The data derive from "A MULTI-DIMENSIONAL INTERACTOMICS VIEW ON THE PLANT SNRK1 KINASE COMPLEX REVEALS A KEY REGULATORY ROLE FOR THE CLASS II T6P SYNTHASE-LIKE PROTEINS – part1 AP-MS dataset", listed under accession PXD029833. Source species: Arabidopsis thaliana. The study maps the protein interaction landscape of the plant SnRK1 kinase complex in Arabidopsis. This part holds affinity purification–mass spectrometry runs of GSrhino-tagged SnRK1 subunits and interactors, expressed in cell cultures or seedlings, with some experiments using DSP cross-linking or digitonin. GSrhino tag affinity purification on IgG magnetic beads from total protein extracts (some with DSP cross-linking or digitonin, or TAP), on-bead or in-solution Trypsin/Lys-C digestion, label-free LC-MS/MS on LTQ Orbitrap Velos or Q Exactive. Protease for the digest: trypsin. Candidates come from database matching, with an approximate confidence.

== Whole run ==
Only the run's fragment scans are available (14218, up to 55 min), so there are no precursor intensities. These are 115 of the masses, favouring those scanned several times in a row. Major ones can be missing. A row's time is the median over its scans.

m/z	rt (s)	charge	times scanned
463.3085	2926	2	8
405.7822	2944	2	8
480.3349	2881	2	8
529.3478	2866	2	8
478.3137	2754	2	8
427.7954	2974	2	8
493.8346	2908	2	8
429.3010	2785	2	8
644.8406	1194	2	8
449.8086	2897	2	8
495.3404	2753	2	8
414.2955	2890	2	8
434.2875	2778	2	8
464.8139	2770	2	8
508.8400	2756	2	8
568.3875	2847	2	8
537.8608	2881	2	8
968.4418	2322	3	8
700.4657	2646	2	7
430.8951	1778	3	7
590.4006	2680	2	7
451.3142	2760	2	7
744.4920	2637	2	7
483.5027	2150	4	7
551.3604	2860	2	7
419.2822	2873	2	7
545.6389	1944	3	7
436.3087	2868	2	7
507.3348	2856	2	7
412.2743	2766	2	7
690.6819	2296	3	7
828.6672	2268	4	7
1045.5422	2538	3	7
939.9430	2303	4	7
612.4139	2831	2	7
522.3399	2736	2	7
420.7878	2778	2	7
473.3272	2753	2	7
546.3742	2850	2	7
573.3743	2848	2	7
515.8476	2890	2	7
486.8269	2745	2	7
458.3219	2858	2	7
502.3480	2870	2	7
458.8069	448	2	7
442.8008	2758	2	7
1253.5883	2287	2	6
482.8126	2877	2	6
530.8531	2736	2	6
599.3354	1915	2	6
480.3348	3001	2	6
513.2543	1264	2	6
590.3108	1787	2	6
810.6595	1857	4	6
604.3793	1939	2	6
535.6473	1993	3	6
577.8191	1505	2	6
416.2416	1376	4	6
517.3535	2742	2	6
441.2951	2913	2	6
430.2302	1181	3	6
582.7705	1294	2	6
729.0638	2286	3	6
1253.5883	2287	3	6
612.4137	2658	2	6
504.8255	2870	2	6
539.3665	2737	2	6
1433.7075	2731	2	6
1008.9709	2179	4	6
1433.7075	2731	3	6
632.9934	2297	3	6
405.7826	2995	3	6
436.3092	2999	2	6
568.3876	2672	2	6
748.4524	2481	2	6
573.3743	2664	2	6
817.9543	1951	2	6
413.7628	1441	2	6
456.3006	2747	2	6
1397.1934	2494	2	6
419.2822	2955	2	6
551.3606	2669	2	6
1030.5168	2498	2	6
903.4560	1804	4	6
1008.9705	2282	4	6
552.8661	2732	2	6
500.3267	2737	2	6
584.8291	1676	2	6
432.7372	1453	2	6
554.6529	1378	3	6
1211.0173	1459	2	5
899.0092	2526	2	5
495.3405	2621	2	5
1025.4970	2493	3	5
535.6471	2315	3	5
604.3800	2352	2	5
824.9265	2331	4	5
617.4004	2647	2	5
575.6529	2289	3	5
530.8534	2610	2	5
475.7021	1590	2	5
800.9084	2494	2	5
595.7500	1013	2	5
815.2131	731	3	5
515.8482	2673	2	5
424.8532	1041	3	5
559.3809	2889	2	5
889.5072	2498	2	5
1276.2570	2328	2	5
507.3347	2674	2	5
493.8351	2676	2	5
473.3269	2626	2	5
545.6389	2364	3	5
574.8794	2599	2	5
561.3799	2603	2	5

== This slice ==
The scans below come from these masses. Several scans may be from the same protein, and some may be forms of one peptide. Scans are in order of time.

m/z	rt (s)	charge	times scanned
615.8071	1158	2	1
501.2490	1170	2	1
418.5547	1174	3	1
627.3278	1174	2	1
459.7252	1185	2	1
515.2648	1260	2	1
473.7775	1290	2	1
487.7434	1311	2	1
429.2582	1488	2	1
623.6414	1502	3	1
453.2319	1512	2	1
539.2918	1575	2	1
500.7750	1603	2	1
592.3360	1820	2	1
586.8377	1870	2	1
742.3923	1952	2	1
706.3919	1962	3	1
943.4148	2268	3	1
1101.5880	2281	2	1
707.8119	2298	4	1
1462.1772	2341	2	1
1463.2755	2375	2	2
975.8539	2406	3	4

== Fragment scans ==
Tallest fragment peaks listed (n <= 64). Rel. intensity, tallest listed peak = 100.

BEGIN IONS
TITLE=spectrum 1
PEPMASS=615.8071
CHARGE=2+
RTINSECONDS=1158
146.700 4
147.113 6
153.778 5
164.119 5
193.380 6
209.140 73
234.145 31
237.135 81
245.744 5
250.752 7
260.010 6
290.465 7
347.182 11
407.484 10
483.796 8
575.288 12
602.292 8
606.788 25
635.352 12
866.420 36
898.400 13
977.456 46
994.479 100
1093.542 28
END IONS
Best candidate: HVQSGTSSNVSK 99%
Explained peaks: 147.113 y1; 234.145 y2; 866.420 y9; 994.479 y10; 1093.542 y11; 237.135 b2; 898.400 b9; 977.456 y10-NH3; 347.182 b3-H2O; 209.140 a2

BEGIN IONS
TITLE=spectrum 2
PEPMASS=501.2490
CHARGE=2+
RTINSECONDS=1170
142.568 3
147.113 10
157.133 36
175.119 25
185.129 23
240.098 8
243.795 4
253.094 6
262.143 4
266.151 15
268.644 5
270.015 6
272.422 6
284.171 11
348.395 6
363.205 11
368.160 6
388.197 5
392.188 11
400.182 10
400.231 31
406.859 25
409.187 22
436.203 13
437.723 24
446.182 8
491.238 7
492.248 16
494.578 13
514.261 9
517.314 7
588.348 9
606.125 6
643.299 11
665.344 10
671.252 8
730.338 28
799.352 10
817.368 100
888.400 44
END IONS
Best candidate: LASSETEHK 99%
Explained peaks: 147.113 y1; 284.171 y2; 514.261 y4; 643.299 y5; 730.338 y6; 817.368 y7; 409.187 y7(2+); 888.400 y8; 185.129 b2; 799.352 y7-H2O; 400.182 y7-H2O(2+); 157.133 a2; 492.248 p-H2O(2+)

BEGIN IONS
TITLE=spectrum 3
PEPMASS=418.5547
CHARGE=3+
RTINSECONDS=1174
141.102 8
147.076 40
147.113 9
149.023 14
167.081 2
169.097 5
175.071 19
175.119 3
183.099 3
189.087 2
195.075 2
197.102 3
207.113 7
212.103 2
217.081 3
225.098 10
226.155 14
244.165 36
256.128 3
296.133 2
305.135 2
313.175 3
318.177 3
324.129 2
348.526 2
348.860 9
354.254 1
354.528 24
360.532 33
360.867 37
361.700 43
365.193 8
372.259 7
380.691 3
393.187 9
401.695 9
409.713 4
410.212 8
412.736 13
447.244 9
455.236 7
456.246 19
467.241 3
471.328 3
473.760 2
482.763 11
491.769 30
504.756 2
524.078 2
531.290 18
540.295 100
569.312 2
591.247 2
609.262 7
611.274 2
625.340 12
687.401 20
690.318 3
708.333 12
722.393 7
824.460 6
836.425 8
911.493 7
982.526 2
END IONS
Best candidate: SSPASHSEVKPK 99%
Explained peaks: 147.113 y1; 244.165 y2; 372.259 y3; 471.328 y4; 687.401 y6; 824.460 y7; 412.736 y7(2+); 911.493 y8; 456.246 y8(2+); 982.526 y9; 491.769 y9(2+); 540.295 y10(2+); 360.532 y10(3+); 175.071 b2; 226.155 y2-H2O; 447.244 y8-H2O(2+); 482.763 y9-H2O(2+); 531.290 y10-H2O(2+); 147.076 a2; 141.102 internal PA-CO; 169.097 internal PA; 189.087 internal SE-CO; 197.102 internal SH-CO; 217.081 internal SE; 225.098 internal SH; 256.128 internal SPA; 296.133 internal ASH; 393.187 internal PASH; 609.262 internal PASHSE; 360.867 y10(3+) isotope

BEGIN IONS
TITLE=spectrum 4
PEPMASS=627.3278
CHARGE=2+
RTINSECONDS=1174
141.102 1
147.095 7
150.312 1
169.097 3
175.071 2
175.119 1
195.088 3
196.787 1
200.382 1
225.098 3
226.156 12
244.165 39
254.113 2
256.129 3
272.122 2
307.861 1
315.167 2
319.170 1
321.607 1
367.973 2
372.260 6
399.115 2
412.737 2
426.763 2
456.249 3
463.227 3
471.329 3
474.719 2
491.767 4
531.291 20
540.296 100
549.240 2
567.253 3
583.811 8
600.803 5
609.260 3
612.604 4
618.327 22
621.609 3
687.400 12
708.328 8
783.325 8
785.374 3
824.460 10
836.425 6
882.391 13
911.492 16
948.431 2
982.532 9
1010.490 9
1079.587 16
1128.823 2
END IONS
Same neutral mass as scan 3, in a different charge state and at about the same time. The peaks in common include that scan's y6, y7, y7(2+), y8, y8(2+), y9, y9(2+) and y10(2+).
Best candidate: SSPASHSEVKPK 99%
Explained peaks: 244.165 y2; 372.260 y3; 471.329 y4; 687.400 y6; 824.460 y7; 412.737 y7(2+); 911.492 y8; 456.249 y8(2+); 982.532 y9; 491.767 y9(2+); 1079.587 y10; 540.296 y10(2+); 583.811 y11(2+); 175.071 b2; 272.122 b3; 567.253 b6; 783.325 b8; 882.391 b9; 1010.490 b10; 226.156 y2-H2O; 531.291 y10-H2O(2+); 254.113 b3-H2O; 549.240 b6-H2O; 618.327 p-H2O(2+); 141.102 internal PA-CO; 169.097 internal PA; 225.098 internal SH; 256.129 internal SPA; 609.260 internal PASHSE

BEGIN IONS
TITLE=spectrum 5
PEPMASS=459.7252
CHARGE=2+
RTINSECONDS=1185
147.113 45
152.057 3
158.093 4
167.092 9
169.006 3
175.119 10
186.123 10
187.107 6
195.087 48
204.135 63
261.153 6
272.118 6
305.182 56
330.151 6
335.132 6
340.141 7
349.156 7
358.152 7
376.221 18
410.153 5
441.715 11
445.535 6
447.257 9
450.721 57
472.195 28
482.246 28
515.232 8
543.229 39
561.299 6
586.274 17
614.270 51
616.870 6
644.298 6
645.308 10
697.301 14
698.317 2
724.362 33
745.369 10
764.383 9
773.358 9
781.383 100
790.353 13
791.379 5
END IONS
Best candidate: HGYNAATGK 99%
Explained peaks: 147.113 y1; 204.135 y2; 305.182 y3; 376.221 y4; 447.257 y5; 561.299 y6; 724.362 y7; 781.383 y8; 195.087 b2; 358.152 b3; 472.195 b4; 543.229 b5; 272.118 b5(2+); 614.270 b6; 186.123 y2-H2O; 187.107 y2-NH3; 340.141 b3-H2O; 697.301 b7-H2O; 349.156 b7-H2O(2+); 167.092 a2; 586.274 a6; 450.721 p-H2O(2+); 335.132 internal GYN

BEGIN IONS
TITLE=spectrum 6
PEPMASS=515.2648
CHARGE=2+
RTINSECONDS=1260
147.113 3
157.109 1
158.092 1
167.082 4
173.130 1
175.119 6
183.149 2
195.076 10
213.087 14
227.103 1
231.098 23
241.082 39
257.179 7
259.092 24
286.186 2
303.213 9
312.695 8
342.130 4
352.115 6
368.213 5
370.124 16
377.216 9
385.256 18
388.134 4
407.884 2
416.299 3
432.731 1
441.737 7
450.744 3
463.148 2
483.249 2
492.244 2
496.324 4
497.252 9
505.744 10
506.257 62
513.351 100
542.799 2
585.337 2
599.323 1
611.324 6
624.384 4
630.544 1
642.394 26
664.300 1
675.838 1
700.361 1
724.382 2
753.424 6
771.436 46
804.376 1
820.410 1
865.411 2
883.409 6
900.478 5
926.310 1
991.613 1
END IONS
Best candidate: EEEEPIRK 99%
Explained peaks: 147.113 y1; 303.213 y2; 416.299 y3; 513.351 y4; 257.179 y4(2+); 642.394 y5; 771.436 y6; 900.478 y7; 450.744 y7(2+); 259.092 b2; 388.134 b3; 883.409 b7; 286.186 y2-NH3; 496.324 y4-NH3; 624.384 y5-H2O; 312.695 y5-H2O(2+); 753.424 y6-H2O; 377.216 y6-H2O(2+); 441.737 y7-H2O(2+); 241.082 b2-H2O; 370.124 b3-H2O; 865.411 b7-H2O; 231.098 a2; 506.257 p-H2O(2+); 227.103 internal EP

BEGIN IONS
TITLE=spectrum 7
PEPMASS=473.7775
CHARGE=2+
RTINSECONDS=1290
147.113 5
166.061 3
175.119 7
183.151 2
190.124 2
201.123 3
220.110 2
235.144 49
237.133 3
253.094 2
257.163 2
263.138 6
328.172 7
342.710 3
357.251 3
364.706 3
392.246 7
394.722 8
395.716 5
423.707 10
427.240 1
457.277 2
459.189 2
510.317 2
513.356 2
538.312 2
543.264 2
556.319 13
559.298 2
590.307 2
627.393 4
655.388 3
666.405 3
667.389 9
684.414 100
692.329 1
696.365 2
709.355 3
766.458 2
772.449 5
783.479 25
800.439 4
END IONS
Best candidate: YVGNRPIK 99%
Explained peaks: 147.113 y1; 357.251 y3; 513.356 y4; 627.393 y5; 684.414 y6; 342.710 y6(2+); 783.479 y7; 392.246 y7(2+); 263.138 b2; 590.307 b5; 800.439 b7; 667.389 y6-NH3; 766.458 y7-NH3; 235.144 a2; 772.449 a7; 328.172 internal GNR; 427.240 internal VGNR

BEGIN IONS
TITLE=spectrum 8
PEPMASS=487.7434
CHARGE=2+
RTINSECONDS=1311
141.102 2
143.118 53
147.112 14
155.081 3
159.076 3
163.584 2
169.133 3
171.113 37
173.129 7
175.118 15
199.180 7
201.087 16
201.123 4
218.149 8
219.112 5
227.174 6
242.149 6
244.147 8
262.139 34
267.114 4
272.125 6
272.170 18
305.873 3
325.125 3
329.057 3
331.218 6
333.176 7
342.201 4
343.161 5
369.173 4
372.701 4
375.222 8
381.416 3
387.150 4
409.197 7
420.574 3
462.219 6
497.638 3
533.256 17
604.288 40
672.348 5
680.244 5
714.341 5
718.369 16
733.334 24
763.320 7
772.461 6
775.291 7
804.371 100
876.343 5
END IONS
Best candidate: AVAEAAEDAK 99%
Explained peaks: 147.112 y1; 218.149 y2; 333.176 y3; 462.219 y4; 533.256 y5; 604.288 y6; 733.334 y7; 804.371 y8; 171.113 b2; 242.149 b3; 201.123 y2-NH3; 143.118 a2; 201.087 internal AE; 272.125 internal AEA; 343.161 internal AEAA; 387.150 internal AAED

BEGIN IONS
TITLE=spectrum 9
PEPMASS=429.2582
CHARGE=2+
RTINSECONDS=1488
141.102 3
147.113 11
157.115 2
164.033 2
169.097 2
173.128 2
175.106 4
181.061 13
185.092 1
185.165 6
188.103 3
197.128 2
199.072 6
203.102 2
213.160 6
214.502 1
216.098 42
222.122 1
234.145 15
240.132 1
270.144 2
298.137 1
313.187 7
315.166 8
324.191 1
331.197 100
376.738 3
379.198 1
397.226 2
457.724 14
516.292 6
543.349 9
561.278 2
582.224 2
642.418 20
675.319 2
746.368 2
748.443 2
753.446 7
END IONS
Best candidate: SQVLVPSK 98%
Explained peaks: 147.113 y1; 234.145 y2; 331.197 y3; 543.349 y5; 642.418 y6; 216.098 b2; 315.166 b3; 313.187 y3-H2O; 753.446 y7-NH3; 376.738 y7-H2O(2+); 199.072 b2-NH3; 298.137 b3-NH3; 188.103 a2; 185.092 internal PS; 185.165 internal VL-CO; 197.128 internal VP; 213.160 internal VL

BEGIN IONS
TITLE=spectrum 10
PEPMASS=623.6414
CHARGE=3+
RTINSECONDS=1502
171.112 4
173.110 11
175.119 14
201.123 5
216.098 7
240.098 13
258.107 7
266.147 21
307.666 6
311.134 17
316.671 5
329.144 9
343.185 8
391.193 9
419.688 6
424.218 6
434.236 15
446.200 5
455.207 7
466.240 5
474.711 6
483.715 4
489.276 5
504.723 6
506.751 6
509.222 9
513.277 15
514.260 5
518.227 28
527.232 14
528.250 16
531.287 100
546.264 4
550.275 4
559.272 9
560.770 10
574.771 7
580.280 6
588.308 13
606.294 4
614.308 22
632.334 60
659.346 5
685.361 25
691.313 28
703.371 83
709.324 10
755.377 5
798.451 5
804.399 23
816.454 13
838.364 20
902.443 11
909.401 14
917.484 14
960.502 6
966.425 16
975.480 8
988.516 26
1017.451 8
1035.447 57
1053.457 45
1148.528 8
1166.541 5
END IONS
Best candidate: TGGLHNEEAGSLATPTSAR 99%
Explained peaks: 175.119 y1; 434.236 y4; 531.287 y5; 266.147 y5(2+); 632.334 y6; 316.671 y6(2+); 703.371 y7; 816.454 y8; 960.502 y10; 216.098 b3; 466.240 b5; 580.280 b6; 709.324 b7; 838.364 b8; 419.688 b8(2+); 909.401 b9; 455.207 b9(2+); 966.425 b10; 483.715 b10(2+); 1053.457 b11; 527.232 b11(2+); 1166.541 b12; 513.277 y5-H2O; 514.260 y5-NH3; 307.666 y6-H2O(2+); 685.361 y7-H2O; 343.185 y7-H2O(2+); 798.451 y8-H2O; 691.313 b7-H2O; 446.200 b9-H2O(2+); 474.711 b10-H2O(2+); 1035.447 b11-H2O; 518.227 b11-H2O(2+); 1148.528 b12-H2O; 574.771 b12-H2O(2+); 171.112 internal GL; 201.123 internal SL; 240.098 internal EAG-H2O; 258.107 internal EAG

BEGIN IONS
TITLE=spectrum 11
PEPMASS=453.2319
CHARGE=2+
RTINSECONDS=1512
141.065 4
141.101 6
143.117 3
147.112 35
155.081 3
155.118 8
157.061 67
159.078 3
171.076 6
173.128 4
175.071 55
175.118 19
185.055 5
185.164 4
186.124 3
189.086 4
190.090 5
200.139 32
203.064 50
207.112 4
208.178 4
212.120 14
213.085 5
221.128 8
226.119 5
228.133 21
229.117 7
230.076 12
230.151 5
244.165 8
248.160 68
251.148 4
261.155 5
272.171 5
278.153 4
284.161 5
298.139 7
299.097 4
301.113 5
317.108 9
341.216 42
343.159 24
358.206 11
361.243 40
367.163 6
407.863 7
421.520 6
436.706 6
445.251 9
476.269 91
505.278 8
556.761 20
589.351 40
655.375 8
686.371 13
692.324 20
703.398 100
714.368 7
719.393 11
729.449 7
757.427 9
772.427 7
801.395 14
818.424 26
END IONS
Best candidate: SDNIDLTK 99%
Explained peaks: 147.112 y1; 248.160 y2; 361.243 y3; 476.269 y4; 589.351 y5; 703.398 y6; 818.424 y7; 203.064 b2; 317.108 b3; 230.151 y2-H2O; 686.371 y6-NH3; 801.395 y7-NH3; 185.055 b2-H2O; 299.097 b3-H2O; 175.071 a2; 200.139 internal NI-CO; 228.133 internal NI; 229.117 internal ID; 230.076 internal DN; 343.159 internal DNI

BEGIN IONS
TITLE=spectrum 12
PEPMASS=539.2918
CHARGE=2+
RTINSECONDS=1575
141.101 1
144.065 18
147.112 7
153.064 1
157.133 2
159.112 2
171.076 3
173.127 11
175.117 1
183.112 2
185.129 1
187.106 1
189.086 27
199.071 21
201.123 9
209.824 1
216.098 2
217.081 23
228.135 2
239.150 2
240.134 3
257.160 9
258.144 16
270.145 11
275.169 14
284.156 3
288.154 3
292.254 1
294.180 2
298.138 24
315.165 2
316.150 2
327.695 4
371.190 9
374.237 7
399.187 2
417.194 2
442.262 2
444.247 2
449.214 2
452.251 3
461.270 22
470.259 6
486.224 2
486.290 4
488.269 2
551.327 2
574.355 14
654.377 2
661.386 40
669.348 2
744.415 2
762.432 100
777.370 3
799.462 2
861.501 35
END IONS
Best candidate: DTVTSLSVQK 99%
Explained peaks: 147.112 y1; 275.169 y2; 374.237 y3; 461.270 y4; 574.355 y5; 661.386 y6; 762.432 y7; 861.501 y8; 217.081 b2; 316.150 b3; 417.194 b4; 257.160 y2-H2O; 258.144 y2-NH3; 444.247 y4-NH3; 199.071 b2-H2O; 298.138 b3-H2O; 399.187 b4-H2O; 189.086 a2; 288.154 a3; 159.112 internal SV-CO; 173.127 internal TV-CO; 183.112 internal TV-H2O; 187.106 internal SV; 201.123 internal TV; 228.135 internal VQ; 315.165 internal SVQ

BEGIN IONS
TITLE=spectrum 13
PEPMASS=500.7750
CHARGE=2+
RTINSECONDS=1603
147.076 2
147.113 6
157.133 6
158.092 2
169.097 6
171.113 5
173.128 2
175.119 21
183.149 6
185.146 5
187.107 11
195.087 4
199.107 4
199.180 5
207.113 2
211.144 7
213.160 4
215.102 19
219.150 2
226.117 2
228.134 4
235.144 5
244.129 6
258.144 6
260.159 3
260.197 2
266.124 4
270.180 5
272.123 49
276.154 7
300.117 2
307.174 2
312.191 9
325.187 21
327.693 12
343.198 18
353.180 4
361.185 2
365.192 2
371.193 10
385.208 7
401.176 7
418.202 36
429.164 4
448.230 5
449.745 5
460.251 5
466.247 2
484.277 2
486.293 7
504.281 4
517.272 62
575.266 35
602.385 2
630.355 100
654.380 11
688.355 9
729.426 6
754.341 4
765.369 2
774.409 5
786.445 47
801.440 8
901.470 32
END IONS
Best candidate: VDGVIVGADR 99%
Explained peaks: 175.119 y1; 361.185 y3; 418.202 y4; 517.272 y5; 630.355 y6; 729.426 y7; 786.445 y8; 901.470 y9; 215.102 b2; 272.123 b3; 371.193 b4; 484.277 b5; 158.092 y1-NH3; 401.176 y4-NH3; 385.208 y8-NH3(2+); 353.180 b4-H2O; 187.107 a2; 244.129 a3; 343.198 a4; 213.160 internal VI; 228.134 internal VGA; 270.180 internal GVI

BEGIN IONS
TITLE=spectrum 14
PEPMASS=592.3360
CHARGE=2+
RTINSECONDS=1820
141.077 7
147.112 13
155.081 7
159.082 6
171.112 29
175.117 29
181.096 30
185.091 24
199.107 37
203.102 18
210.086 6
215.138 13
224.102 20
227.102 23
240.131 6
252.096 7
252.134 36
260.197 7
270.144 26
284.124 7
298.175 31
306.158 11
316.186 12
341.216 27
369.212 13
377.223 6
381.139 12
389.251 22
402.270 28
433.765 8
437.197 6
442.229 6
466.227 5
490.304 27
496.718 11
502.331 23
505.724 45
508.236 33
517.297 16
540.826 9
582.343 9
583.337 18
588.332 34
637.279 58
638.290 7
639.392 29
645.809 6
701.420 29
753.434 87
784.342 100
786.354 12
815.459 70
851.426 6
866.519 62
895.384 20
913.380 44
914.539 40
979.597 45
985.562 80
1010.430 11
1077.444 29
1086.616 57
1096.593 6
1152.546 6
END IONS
Best candidate: PTAVNLADAALK 99%
Explained peaks: 147.112 y1; 260.197 y2; 402.270 y4; 517.297 y5; 588.332 y6; 701.420 y7; 815.459 y8; 914.539 y9; 985.562 y10; 1086.616 y11; 199.107 b2; 270.144 b3; 369.212 b4; 181.096 b2-H2O; 252.134 b3-H2O; 466.227 b5-NH3; 171.112 a2; 341.216 a4; 583.337 p-H2O(2+)

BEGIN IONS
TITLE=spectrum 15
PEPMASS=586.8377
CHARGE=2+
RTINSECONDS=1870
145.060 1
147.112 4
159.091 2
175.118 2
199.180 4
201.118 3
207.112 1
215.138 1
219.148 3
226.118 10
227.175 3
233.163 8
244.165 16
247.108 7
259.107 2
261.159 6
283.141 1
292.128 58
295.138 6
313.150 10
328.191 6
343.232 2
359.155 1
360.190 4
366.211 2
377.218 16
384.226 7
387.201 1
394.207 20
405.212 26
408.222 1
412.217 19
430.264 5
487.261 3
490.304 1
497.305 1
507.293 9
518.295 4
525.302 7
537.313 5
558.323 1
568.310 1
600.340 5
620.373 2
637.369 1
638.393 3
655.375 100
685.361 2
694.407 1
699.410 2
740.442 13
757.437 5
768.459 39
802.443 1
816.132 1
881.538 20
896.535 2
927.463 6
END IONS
Best candidate: SGFIIPQSVPK 99%
Explained peaks: 147.112 y1; 244.165 y2; 343.232 y3; 430.264 y4; 558.323 y5; 655.375 y6; 328.191 y6(2+); 768.459 y7; 881.538 y8; 145.060 b2; 292.128 b3; 405.212 b4; 518.295 b5; 637.369 y6-H2O; 387.201 b4-H2O; 377.218 a4; 490.304 a5; 199.180 internal II-CO; 226.118 internal PQ; 227.175 internal II; 233.163 internal FI-CO; 261.159 internal FI; 295.138 internal PQS-H2O; 313.150 internal PQS; 412.217 internal PQSV

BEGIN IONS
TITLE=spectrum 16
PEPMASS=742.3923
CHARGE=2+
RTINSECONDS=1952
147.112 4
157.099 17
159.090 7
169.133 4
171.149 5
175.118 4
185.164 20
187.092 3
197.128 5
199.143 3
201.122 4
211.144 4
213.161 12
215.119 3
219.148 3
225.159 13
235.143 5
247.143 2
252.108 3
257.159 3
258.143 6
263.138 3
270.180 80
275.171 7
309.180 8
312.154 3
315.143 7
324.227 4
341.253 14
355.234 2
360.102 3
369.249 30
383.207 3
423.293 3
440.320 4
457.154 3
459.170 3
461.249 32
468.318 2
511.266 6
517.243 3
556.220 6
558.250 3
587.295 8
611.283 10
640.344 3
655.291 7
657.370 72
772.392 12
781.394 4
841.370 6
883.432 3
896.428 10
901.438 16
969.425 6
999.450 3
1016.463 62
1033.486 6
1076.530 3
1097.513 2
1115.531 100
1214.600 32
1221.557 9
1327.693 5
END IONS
Best candidate: GVLVVDEDPVWQK 99%
Explained peaks: 147.112 y1; 275.171 y2; 461.249 y3; 657.370 y5; 772.392 y6; 901.438 y7; 1016.463 y8; 1115.531 y9; 1214.600 y10; 1327.693 y11; 157.099 b2; 270.180 b3; 369.249 b4; 468.318 b5; 257.159 y2-H2O; 258.143 y2-NH3; 640.344 y5-NH3; 883.432 y7-H2O; 1097.513 y9-H2O; 341.253 a4; 440.320 a5; 169.133 internal PV-CO; 171.149 internal VV-CO; 185.164 internal VL-CO; 197.128 internal PV; 199.143 internal VV; 213.161 internal VL; 312.154 internal DPV; 315.143 internal WQ; 360.102 internal DED; 383.207 internal PVW; 457.154 internal DEDP; 459.170 internal VDED; 511.266 internal PVWQ; 159.090 Imm-W

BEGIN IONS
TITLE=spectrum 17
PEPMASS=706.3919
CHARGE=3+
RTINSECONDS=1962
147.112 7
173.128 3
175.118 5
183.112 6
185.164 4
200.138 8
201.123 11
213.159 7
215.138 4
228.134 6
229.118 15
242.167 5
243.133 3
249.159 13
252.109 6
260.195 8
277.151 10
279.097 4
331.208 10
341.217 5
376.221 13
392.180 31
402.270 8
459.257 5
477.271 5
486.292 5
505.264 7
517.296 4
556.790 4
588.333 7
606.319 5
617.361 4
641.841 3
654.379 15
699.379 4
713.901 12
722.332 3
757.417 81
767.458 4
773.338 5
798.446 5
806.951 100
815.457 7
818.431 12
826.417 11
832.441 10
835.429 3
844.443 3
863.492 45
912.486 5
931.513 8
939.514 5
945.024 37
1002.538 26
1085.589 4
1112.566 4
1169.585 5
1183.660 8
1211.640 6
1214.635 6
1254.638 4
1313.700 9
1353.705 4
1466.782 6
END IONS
Compared with scan 14, this peptide measures about 933.50 Da heavier. Shared peaks include that scan's y1, y2, y4, y5, y6 and y8.
Best candidate: LDYLVSSRPTAVNLADAALK 99%
Explained peaks: 147.112 y1; 260.195 y2; 402.270 y4; 517.296 y5; 588.333 y6; 815.457 y8; 1183.660 y12; 713.901 y14(2+); 757.417 y15(2+); 806.951 y16(2+); 863.492 y17(2+); 945.024 y18(2+); 1002.538 y19(2+); 229.118 b2; 392.180 b3; 505.264 b4; 201.123 a2; 477.271 a4; 185.164 internal LV-CO; 200.138 internal NL-CO; 213.159 internal LV; 228.134 internal NL; 249.159 internal YL-CO; 277.151 internal YL; 279.097 internal DY; 376.221 internal YLV

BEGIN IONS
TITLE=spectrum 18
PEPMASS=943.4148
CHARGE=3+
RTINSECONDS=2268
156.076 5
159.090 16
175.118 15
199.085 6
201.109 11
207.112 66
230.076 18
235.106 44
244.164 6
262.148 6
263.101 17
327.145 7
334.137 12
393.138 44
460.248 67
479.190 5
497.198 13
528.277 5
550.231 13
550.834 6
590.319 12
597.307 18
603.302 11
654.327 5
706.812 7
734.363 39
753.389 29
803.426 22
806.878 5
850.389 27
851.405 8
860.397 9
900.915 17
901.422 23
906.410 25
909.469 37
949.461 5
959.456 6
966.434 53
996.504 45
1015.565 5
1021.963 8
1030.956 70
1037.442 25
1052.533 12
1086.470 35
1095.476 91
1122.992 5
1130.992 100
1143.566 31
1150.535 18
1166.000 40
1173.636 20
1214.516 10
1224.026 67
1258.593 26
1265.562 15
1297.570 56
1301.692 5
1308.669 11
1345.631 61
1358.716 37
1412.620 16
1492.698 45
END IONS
Best candidate: SFFDAAEEMTSSLFDIMGDHHPSTR 99%
Explained peaks: 175.118 y1; 460.248 y4; 597.307 y5; 734.363 y6; 906.410 y8; 1037.442 y9; 1150.535 y10; 1265.562 y11; 1412.620 y12; 706.812 y12(2+); 806.878 y14(2+); 850.389 y15(2+); 900.915 y16(2+); 966.434 y17(2+); 1030.956 y18(2+); 1095.476 y19(2+); 1130.992 y20(2+); 1224.026 y22(2+); 1297.570 y23(2+); 235.106 b2; 497.198 b4; 1086.470 y19-H2O(2+); 479.190 b4-H2O; 550.231 b5-H2O; 207.112 a2; 263.101 internal FD; 334.137 internal FDA; 901.422 y16(2+) isotope

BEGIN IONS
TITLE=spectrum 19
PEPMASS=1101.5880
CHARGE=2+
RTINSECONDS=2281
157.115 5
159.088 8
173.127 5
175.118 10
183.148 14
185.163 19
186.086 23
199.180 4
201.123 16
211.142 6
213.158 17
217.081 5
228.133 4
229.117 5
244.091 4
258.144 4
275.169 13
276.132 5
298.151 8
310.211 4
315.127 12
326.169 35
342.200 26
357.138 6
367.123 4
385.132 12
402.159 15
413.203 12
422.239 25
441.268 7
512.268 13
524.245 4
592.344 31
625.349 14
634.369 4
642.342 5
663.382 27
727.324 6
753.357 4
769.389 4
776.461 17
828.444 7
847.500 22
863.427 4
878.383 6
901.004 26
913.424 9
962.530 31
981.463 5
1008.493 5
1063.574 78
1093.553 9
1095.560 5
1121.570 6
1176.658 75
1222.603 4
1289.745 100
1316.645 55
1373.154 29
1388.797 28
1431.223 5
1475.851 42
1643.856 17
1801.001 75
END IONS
Best candidate: ANESPLDSVLLTDALAGLFQK 99%
Explained peaks: 275.169 y2; 422.239 y3; 592.344 y5; 663.382 y6; 776.461 y7; 847.500 y8; 962.530 y9; 1063.574 y10; 1176.658 y11; 1289.745 y12; 1388.797 y13; 1475.851 y14; 1801.001 y17; 901.004 y17(2+); 186.086 b2; 315.127 b3; 402.159 b4; 727.324 b7; 913.424 b9; 258.144 y2-NH3; 385.132 b4-NH3; 1008.493 b10-H2O; 1121.570 b11-H2O; 183.148 internal PL-CO; 185.163 internal VL-CO; 201.123 internal LD-CO; 211.142 internal PL; 213.158 internal VL; 217.081 internal ES; 229.117 internal LD; 244.091 internal NE; 276.132 internal FQ; 326.169 internal PLD; 413.203 internal SPLD; 512.268 internal PLDSV; 625.349 internal PLDSVL

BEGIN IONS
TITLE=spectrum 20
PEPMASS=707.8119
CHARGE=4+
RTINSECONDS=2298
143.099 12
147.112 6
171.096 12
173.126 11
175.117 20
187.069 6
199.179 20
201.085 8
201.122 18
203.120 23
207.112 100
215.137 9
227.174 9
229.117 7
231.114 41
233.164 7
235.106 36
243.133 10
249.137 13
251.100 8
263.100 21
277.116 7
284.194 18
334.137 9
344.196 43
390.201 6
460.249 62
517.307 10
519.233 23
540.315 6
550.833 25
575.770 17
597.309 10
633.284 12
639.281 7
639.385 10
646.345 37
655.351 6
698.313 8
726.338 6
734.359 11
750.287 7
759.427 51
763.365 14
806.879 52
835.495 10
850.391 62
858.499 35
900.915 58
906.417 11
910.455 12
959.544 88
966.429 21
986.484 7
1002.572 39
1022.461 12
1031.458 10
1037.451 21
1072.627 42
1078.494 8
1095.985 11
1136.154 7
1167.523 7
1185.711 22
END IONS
The same neutral mass as scan 18, in a different charge state. The peaks in common include that scan's y5, y6, y8, y9, y14(2+), y15(2+), y16(2+) and y17(2+).
Best candidate: SFFDAAEEMTSSLFDIMGDHHPSTR 99%
Explained peaks: 175.117 y1; 460.249 y4; 597.309 y5; 734.359 y6; 906.417 y8; 1037.451 y9; 519.233 y9(2+); 575.770 y10(2+); 633.284 y11(2+); 763.365 y13(2+); 806.879 y14(2+); 850.391 y15(2+); 900.915 y16(2+); 966.429 y17(2+); 235.106 b2; 639.281 b6; 698.313 y12-NH3(2+); 1022.461 y18-NH3(2+); 207.112 a2; 173.126 internal SL-CO; 187.069 internal DA; 201.085 internal AE; 201.122 internal SL; 229.117 internal DI; 263.100 internal FD; 334.137 internal FDA

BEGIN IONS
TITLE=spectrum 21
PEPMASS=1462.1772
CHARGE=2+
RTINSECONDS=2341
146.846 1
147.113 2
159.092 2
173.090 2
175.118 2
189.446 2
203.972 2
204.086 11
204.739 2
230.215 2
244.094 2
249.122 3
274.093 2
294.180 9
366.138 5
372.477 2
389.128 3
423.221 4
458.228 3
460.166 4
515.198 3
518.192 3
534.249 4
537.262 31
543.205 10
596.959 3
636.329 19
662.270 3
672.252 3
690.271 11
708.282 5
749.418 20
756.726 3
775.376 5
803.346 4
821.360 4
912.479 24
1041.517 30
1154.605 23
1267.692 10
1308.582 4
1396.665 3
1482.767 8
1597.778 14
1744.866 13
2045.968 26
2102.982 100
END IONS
Best candidate: ATN(deam)GDTFLGGEDFDNTLLEYLVNEFK 95%
Explained peaks: 147.113 y1; 294.180 y2; 423.221 y3; 537.262 y4; 636.329 y5; 749.418 y6; 912.479 y7; 1041.517 y8; 1154.605 y9; 1267.692 y10; 1482.767 y12; 1744.866 y14; 2045.968 y17; 2102.982 y18; 173.090 b2; 460.166 b5; 708.282 b7; 821.360 b8; 543.205 b6-H2O; 690.271 b7-H2O; 803.346 b8-H2O; 244.094 internal NE; 249.122 internal TF; 389.128 internal TN(deam)GD

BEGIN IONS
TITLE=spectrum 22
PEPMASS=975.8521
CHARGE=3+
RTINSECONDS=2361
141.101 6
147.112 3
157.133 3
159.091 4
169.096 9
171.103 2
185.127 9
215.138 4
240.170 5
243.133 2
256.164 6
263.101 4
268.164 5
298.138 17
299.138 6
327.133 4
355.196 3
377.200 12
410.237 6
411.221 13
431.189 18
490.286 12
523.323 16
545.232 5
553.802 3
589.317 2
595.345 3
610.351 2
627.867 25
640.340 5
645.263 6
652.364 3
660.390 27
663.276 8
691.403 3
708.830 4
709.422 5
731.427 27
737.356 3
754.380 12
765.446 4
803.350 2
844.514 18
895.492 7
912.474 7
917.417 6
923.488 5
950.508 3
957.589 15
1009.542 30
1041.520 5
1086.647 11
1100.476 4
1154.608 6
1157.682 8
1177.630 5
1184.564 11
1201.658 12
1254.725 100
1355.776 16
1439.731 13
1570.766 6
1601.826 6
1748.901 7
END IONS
Best candidate: IAAPGISVWNPAFDMTPAELIAGIITEK 99%
Explained peaks: 147.112 y1; 377.200 y3; 490.286 y4; 660.390 y6; 731.427 y7; 844.514 y8; 957.589 y9; 1086.647 y10; 1157.682 y11; 1254.725 y12; 627.867 y12(2+); 1355.776 y13; 1601.826 y15; 1748.901 y16; 185.127 b2; 256.164 b3; 410.237 b5; 523.323 b6; 610.351 b7; 709.422 b8; 895.492 b9; 1009.542 b10; 1177.630 b12; 1439.731 b14; 1570.766 b15; 691.403 b8-H2O; 157.133 a2; 141.101 internal AP-CO; 169.096 internal AP; 215.138 internal IT; 243.133 internal EL; 263.101 internal FD; 268.164 internal PGI; 298.138 internal PAE; 355.196 internal PGIS; 411.221 internal PAEL; 431.189 internal PAFD; 595.345 internal PAELIA; 640.340 internal PGISVW; 663.276 internal PAFDMT; 159.091 Imm-W

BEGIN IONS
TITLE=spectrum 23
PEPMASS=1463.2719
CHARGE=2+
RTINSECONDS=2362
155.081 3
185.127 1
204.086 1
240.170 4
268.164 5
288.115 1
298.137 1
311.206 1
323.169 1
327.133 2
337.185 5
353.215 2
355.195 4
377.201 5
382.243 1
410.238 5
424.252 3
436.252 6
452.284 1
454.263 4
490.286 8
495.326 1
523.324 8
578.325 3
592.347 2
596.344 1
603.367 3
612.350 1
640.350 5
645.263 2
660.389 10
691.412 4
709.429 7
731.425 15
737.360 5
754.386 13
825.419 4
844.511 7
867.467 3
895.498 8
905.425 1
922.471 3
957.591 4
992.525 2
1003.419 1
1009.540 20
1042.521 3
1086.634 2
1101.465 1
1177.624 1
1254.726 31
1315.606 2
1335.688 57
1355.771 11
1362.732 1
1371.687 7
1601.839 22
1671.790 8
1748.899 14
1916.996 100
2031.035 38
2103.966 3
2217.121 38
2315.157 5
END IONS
Same neutral mass as scan 22, in a different charge state and at about the same time. The peaks in common include that scan's y7, y8, y9, y10, y12, y13, y15 and y16.
Best candidate: IAAPGISVWNPAFDMTPAELIAGIITEK 99%
Explained peaks: 377.201 y3; 490.286 y4; 603.367 y5; 660.389 y6; 731.425 y7; 844.511 y8; 957.591 y9; 1086.634 y10; 1254.726 y12; 1355.771 y13; 1601.839 y15; 1748.899 y16; 1916.996 y18; 2031.035 y19; 2217.121 y20; 1335.688 y25(2+); 185.127 b2; 353.215 b4; 410.238 b5; 523.324 b6; 895.498 b9; 1009.540 b10; 1177.624 b12; 592.347 b7-H2O; 691.412 b8-H2O; 992.525 b10-NH3; 382.243 a5; 495.326 a6; 155.081 internal PG; 268.164 internal PGI; 298.137 internal PAE; 355.195 internal PGIS; 454.263 internal PGISV

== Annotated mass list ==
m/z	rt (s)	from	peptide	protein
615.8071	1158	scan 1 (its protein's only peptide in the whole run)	HVQSGTSSNVSK	SWO1 (rests on one peptide)
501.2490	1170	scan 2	LASSETEHK	hypothetical protein (A0A384L7F3)
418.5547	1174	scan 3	SSPASHSEVKPK	SVR1
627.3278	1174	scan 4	SSPASHSEVKPK	SVR1
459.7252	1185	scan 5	HGYNAATGK	CPN60B3
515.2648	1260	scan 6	EEEEPIRK	Ribosomal RNA-processing protein 17 (A0A654E8Y1)
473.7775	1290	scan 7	YVGNRPIK	hypothetical protein (A0A384L7F3)
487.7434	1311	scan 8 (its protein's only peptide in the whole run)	AVAEAAEDAK	T2E22.5 (rests on one peptide)
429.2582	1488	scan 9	SQVLVPSK	-
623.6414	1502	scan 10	TGGLHNEEAGSLATPTSAR	Ribosomal RNA-processing protein 17 (A0A654E8Y1)
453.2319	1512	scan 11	SDNIDLTK	HSP70-9
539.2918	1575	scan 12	DTVTSLSVQK	hypothetical protein (A0A178VZL7)
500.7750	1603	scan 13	VDGVIVGADR	Methylthioribose-1-phosphate isomerase (A0A178VTR7)
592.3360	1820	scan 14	PTAVNLADAALK	Methylthioribose-1-phosphate isomerase (A0A178VTR7)
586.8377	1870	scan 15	SGFIIPQSVPK	BUD13
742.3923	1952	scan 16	GVLVVDEDPVWQK	BUD13
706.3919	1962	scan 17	LDYLVSSRPTAVNLADAALK	Methylthioribose-1-phosphate isomerase (A0A178VTR7)
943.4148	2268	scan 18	SFFDAAEEMTSSLFDIMGDHHPSTR	Mal d 1-associated protein (A0A5S9X4G4)
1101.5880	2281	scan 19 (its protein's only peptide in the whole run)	ANESPLDSVLLTDALAGLFQK	NERD (rests on one peptide)
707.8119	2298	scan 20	SFFDAAEEMTSSLFDIMGDHHPSTR	Mal d 1-associated protein (A0A5S9X4G4)
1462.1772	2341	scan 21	ATN(deam)GDTFLGGEDFDNTLLEYLVNEFK	HSP70-9
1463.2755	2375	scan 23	IAAPGISVWNPAFDMTPAELIAGIITEK	Methylthioribose-1-phosphate isomerase (A0A178VTR7)
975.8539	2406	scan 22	IAAPGISVWNPAFDMTPAELIAGIITEK	Methylthioribose-1-phosphate isomerase (A0A178VTR7)

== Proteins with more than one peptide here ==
- Scans 2 and 7: 2 peptides of hypothetical protein (At3g04500, A0A384L7F3). These scans cover residues 99-107 and 202-209 of its 245 residues.
- Scans 6 and 10: 2 peptides of Ribosomal RNA-processing protein 17 (At1g11240, A0A654E8Y1). These scans cover residues 2-20 and 137-144 of its 200 residues.
- Scans 11 and 21: 2 peptides of Heat shock 70 kDa protein 9, mitochondrial (HSP70-9, Q8GUM2). These scans cover residues 264-289 and 291-298 of its 682 residues.
- Scans 13, 14, 17, 22 and 23: 4 peptides of Methylthioribose-1-phosphate isomerase (AXX17_At2g04890, A0A178VTR7). These scans cover residues 90-109, 245-254 and 321-348 of its 374 residues.
- Scans 15 and 16: 2 peptides of At1g31870 (BUD13, Q9C6S8). These scans cover residues 39-51 and 493-503 of its 561 residues.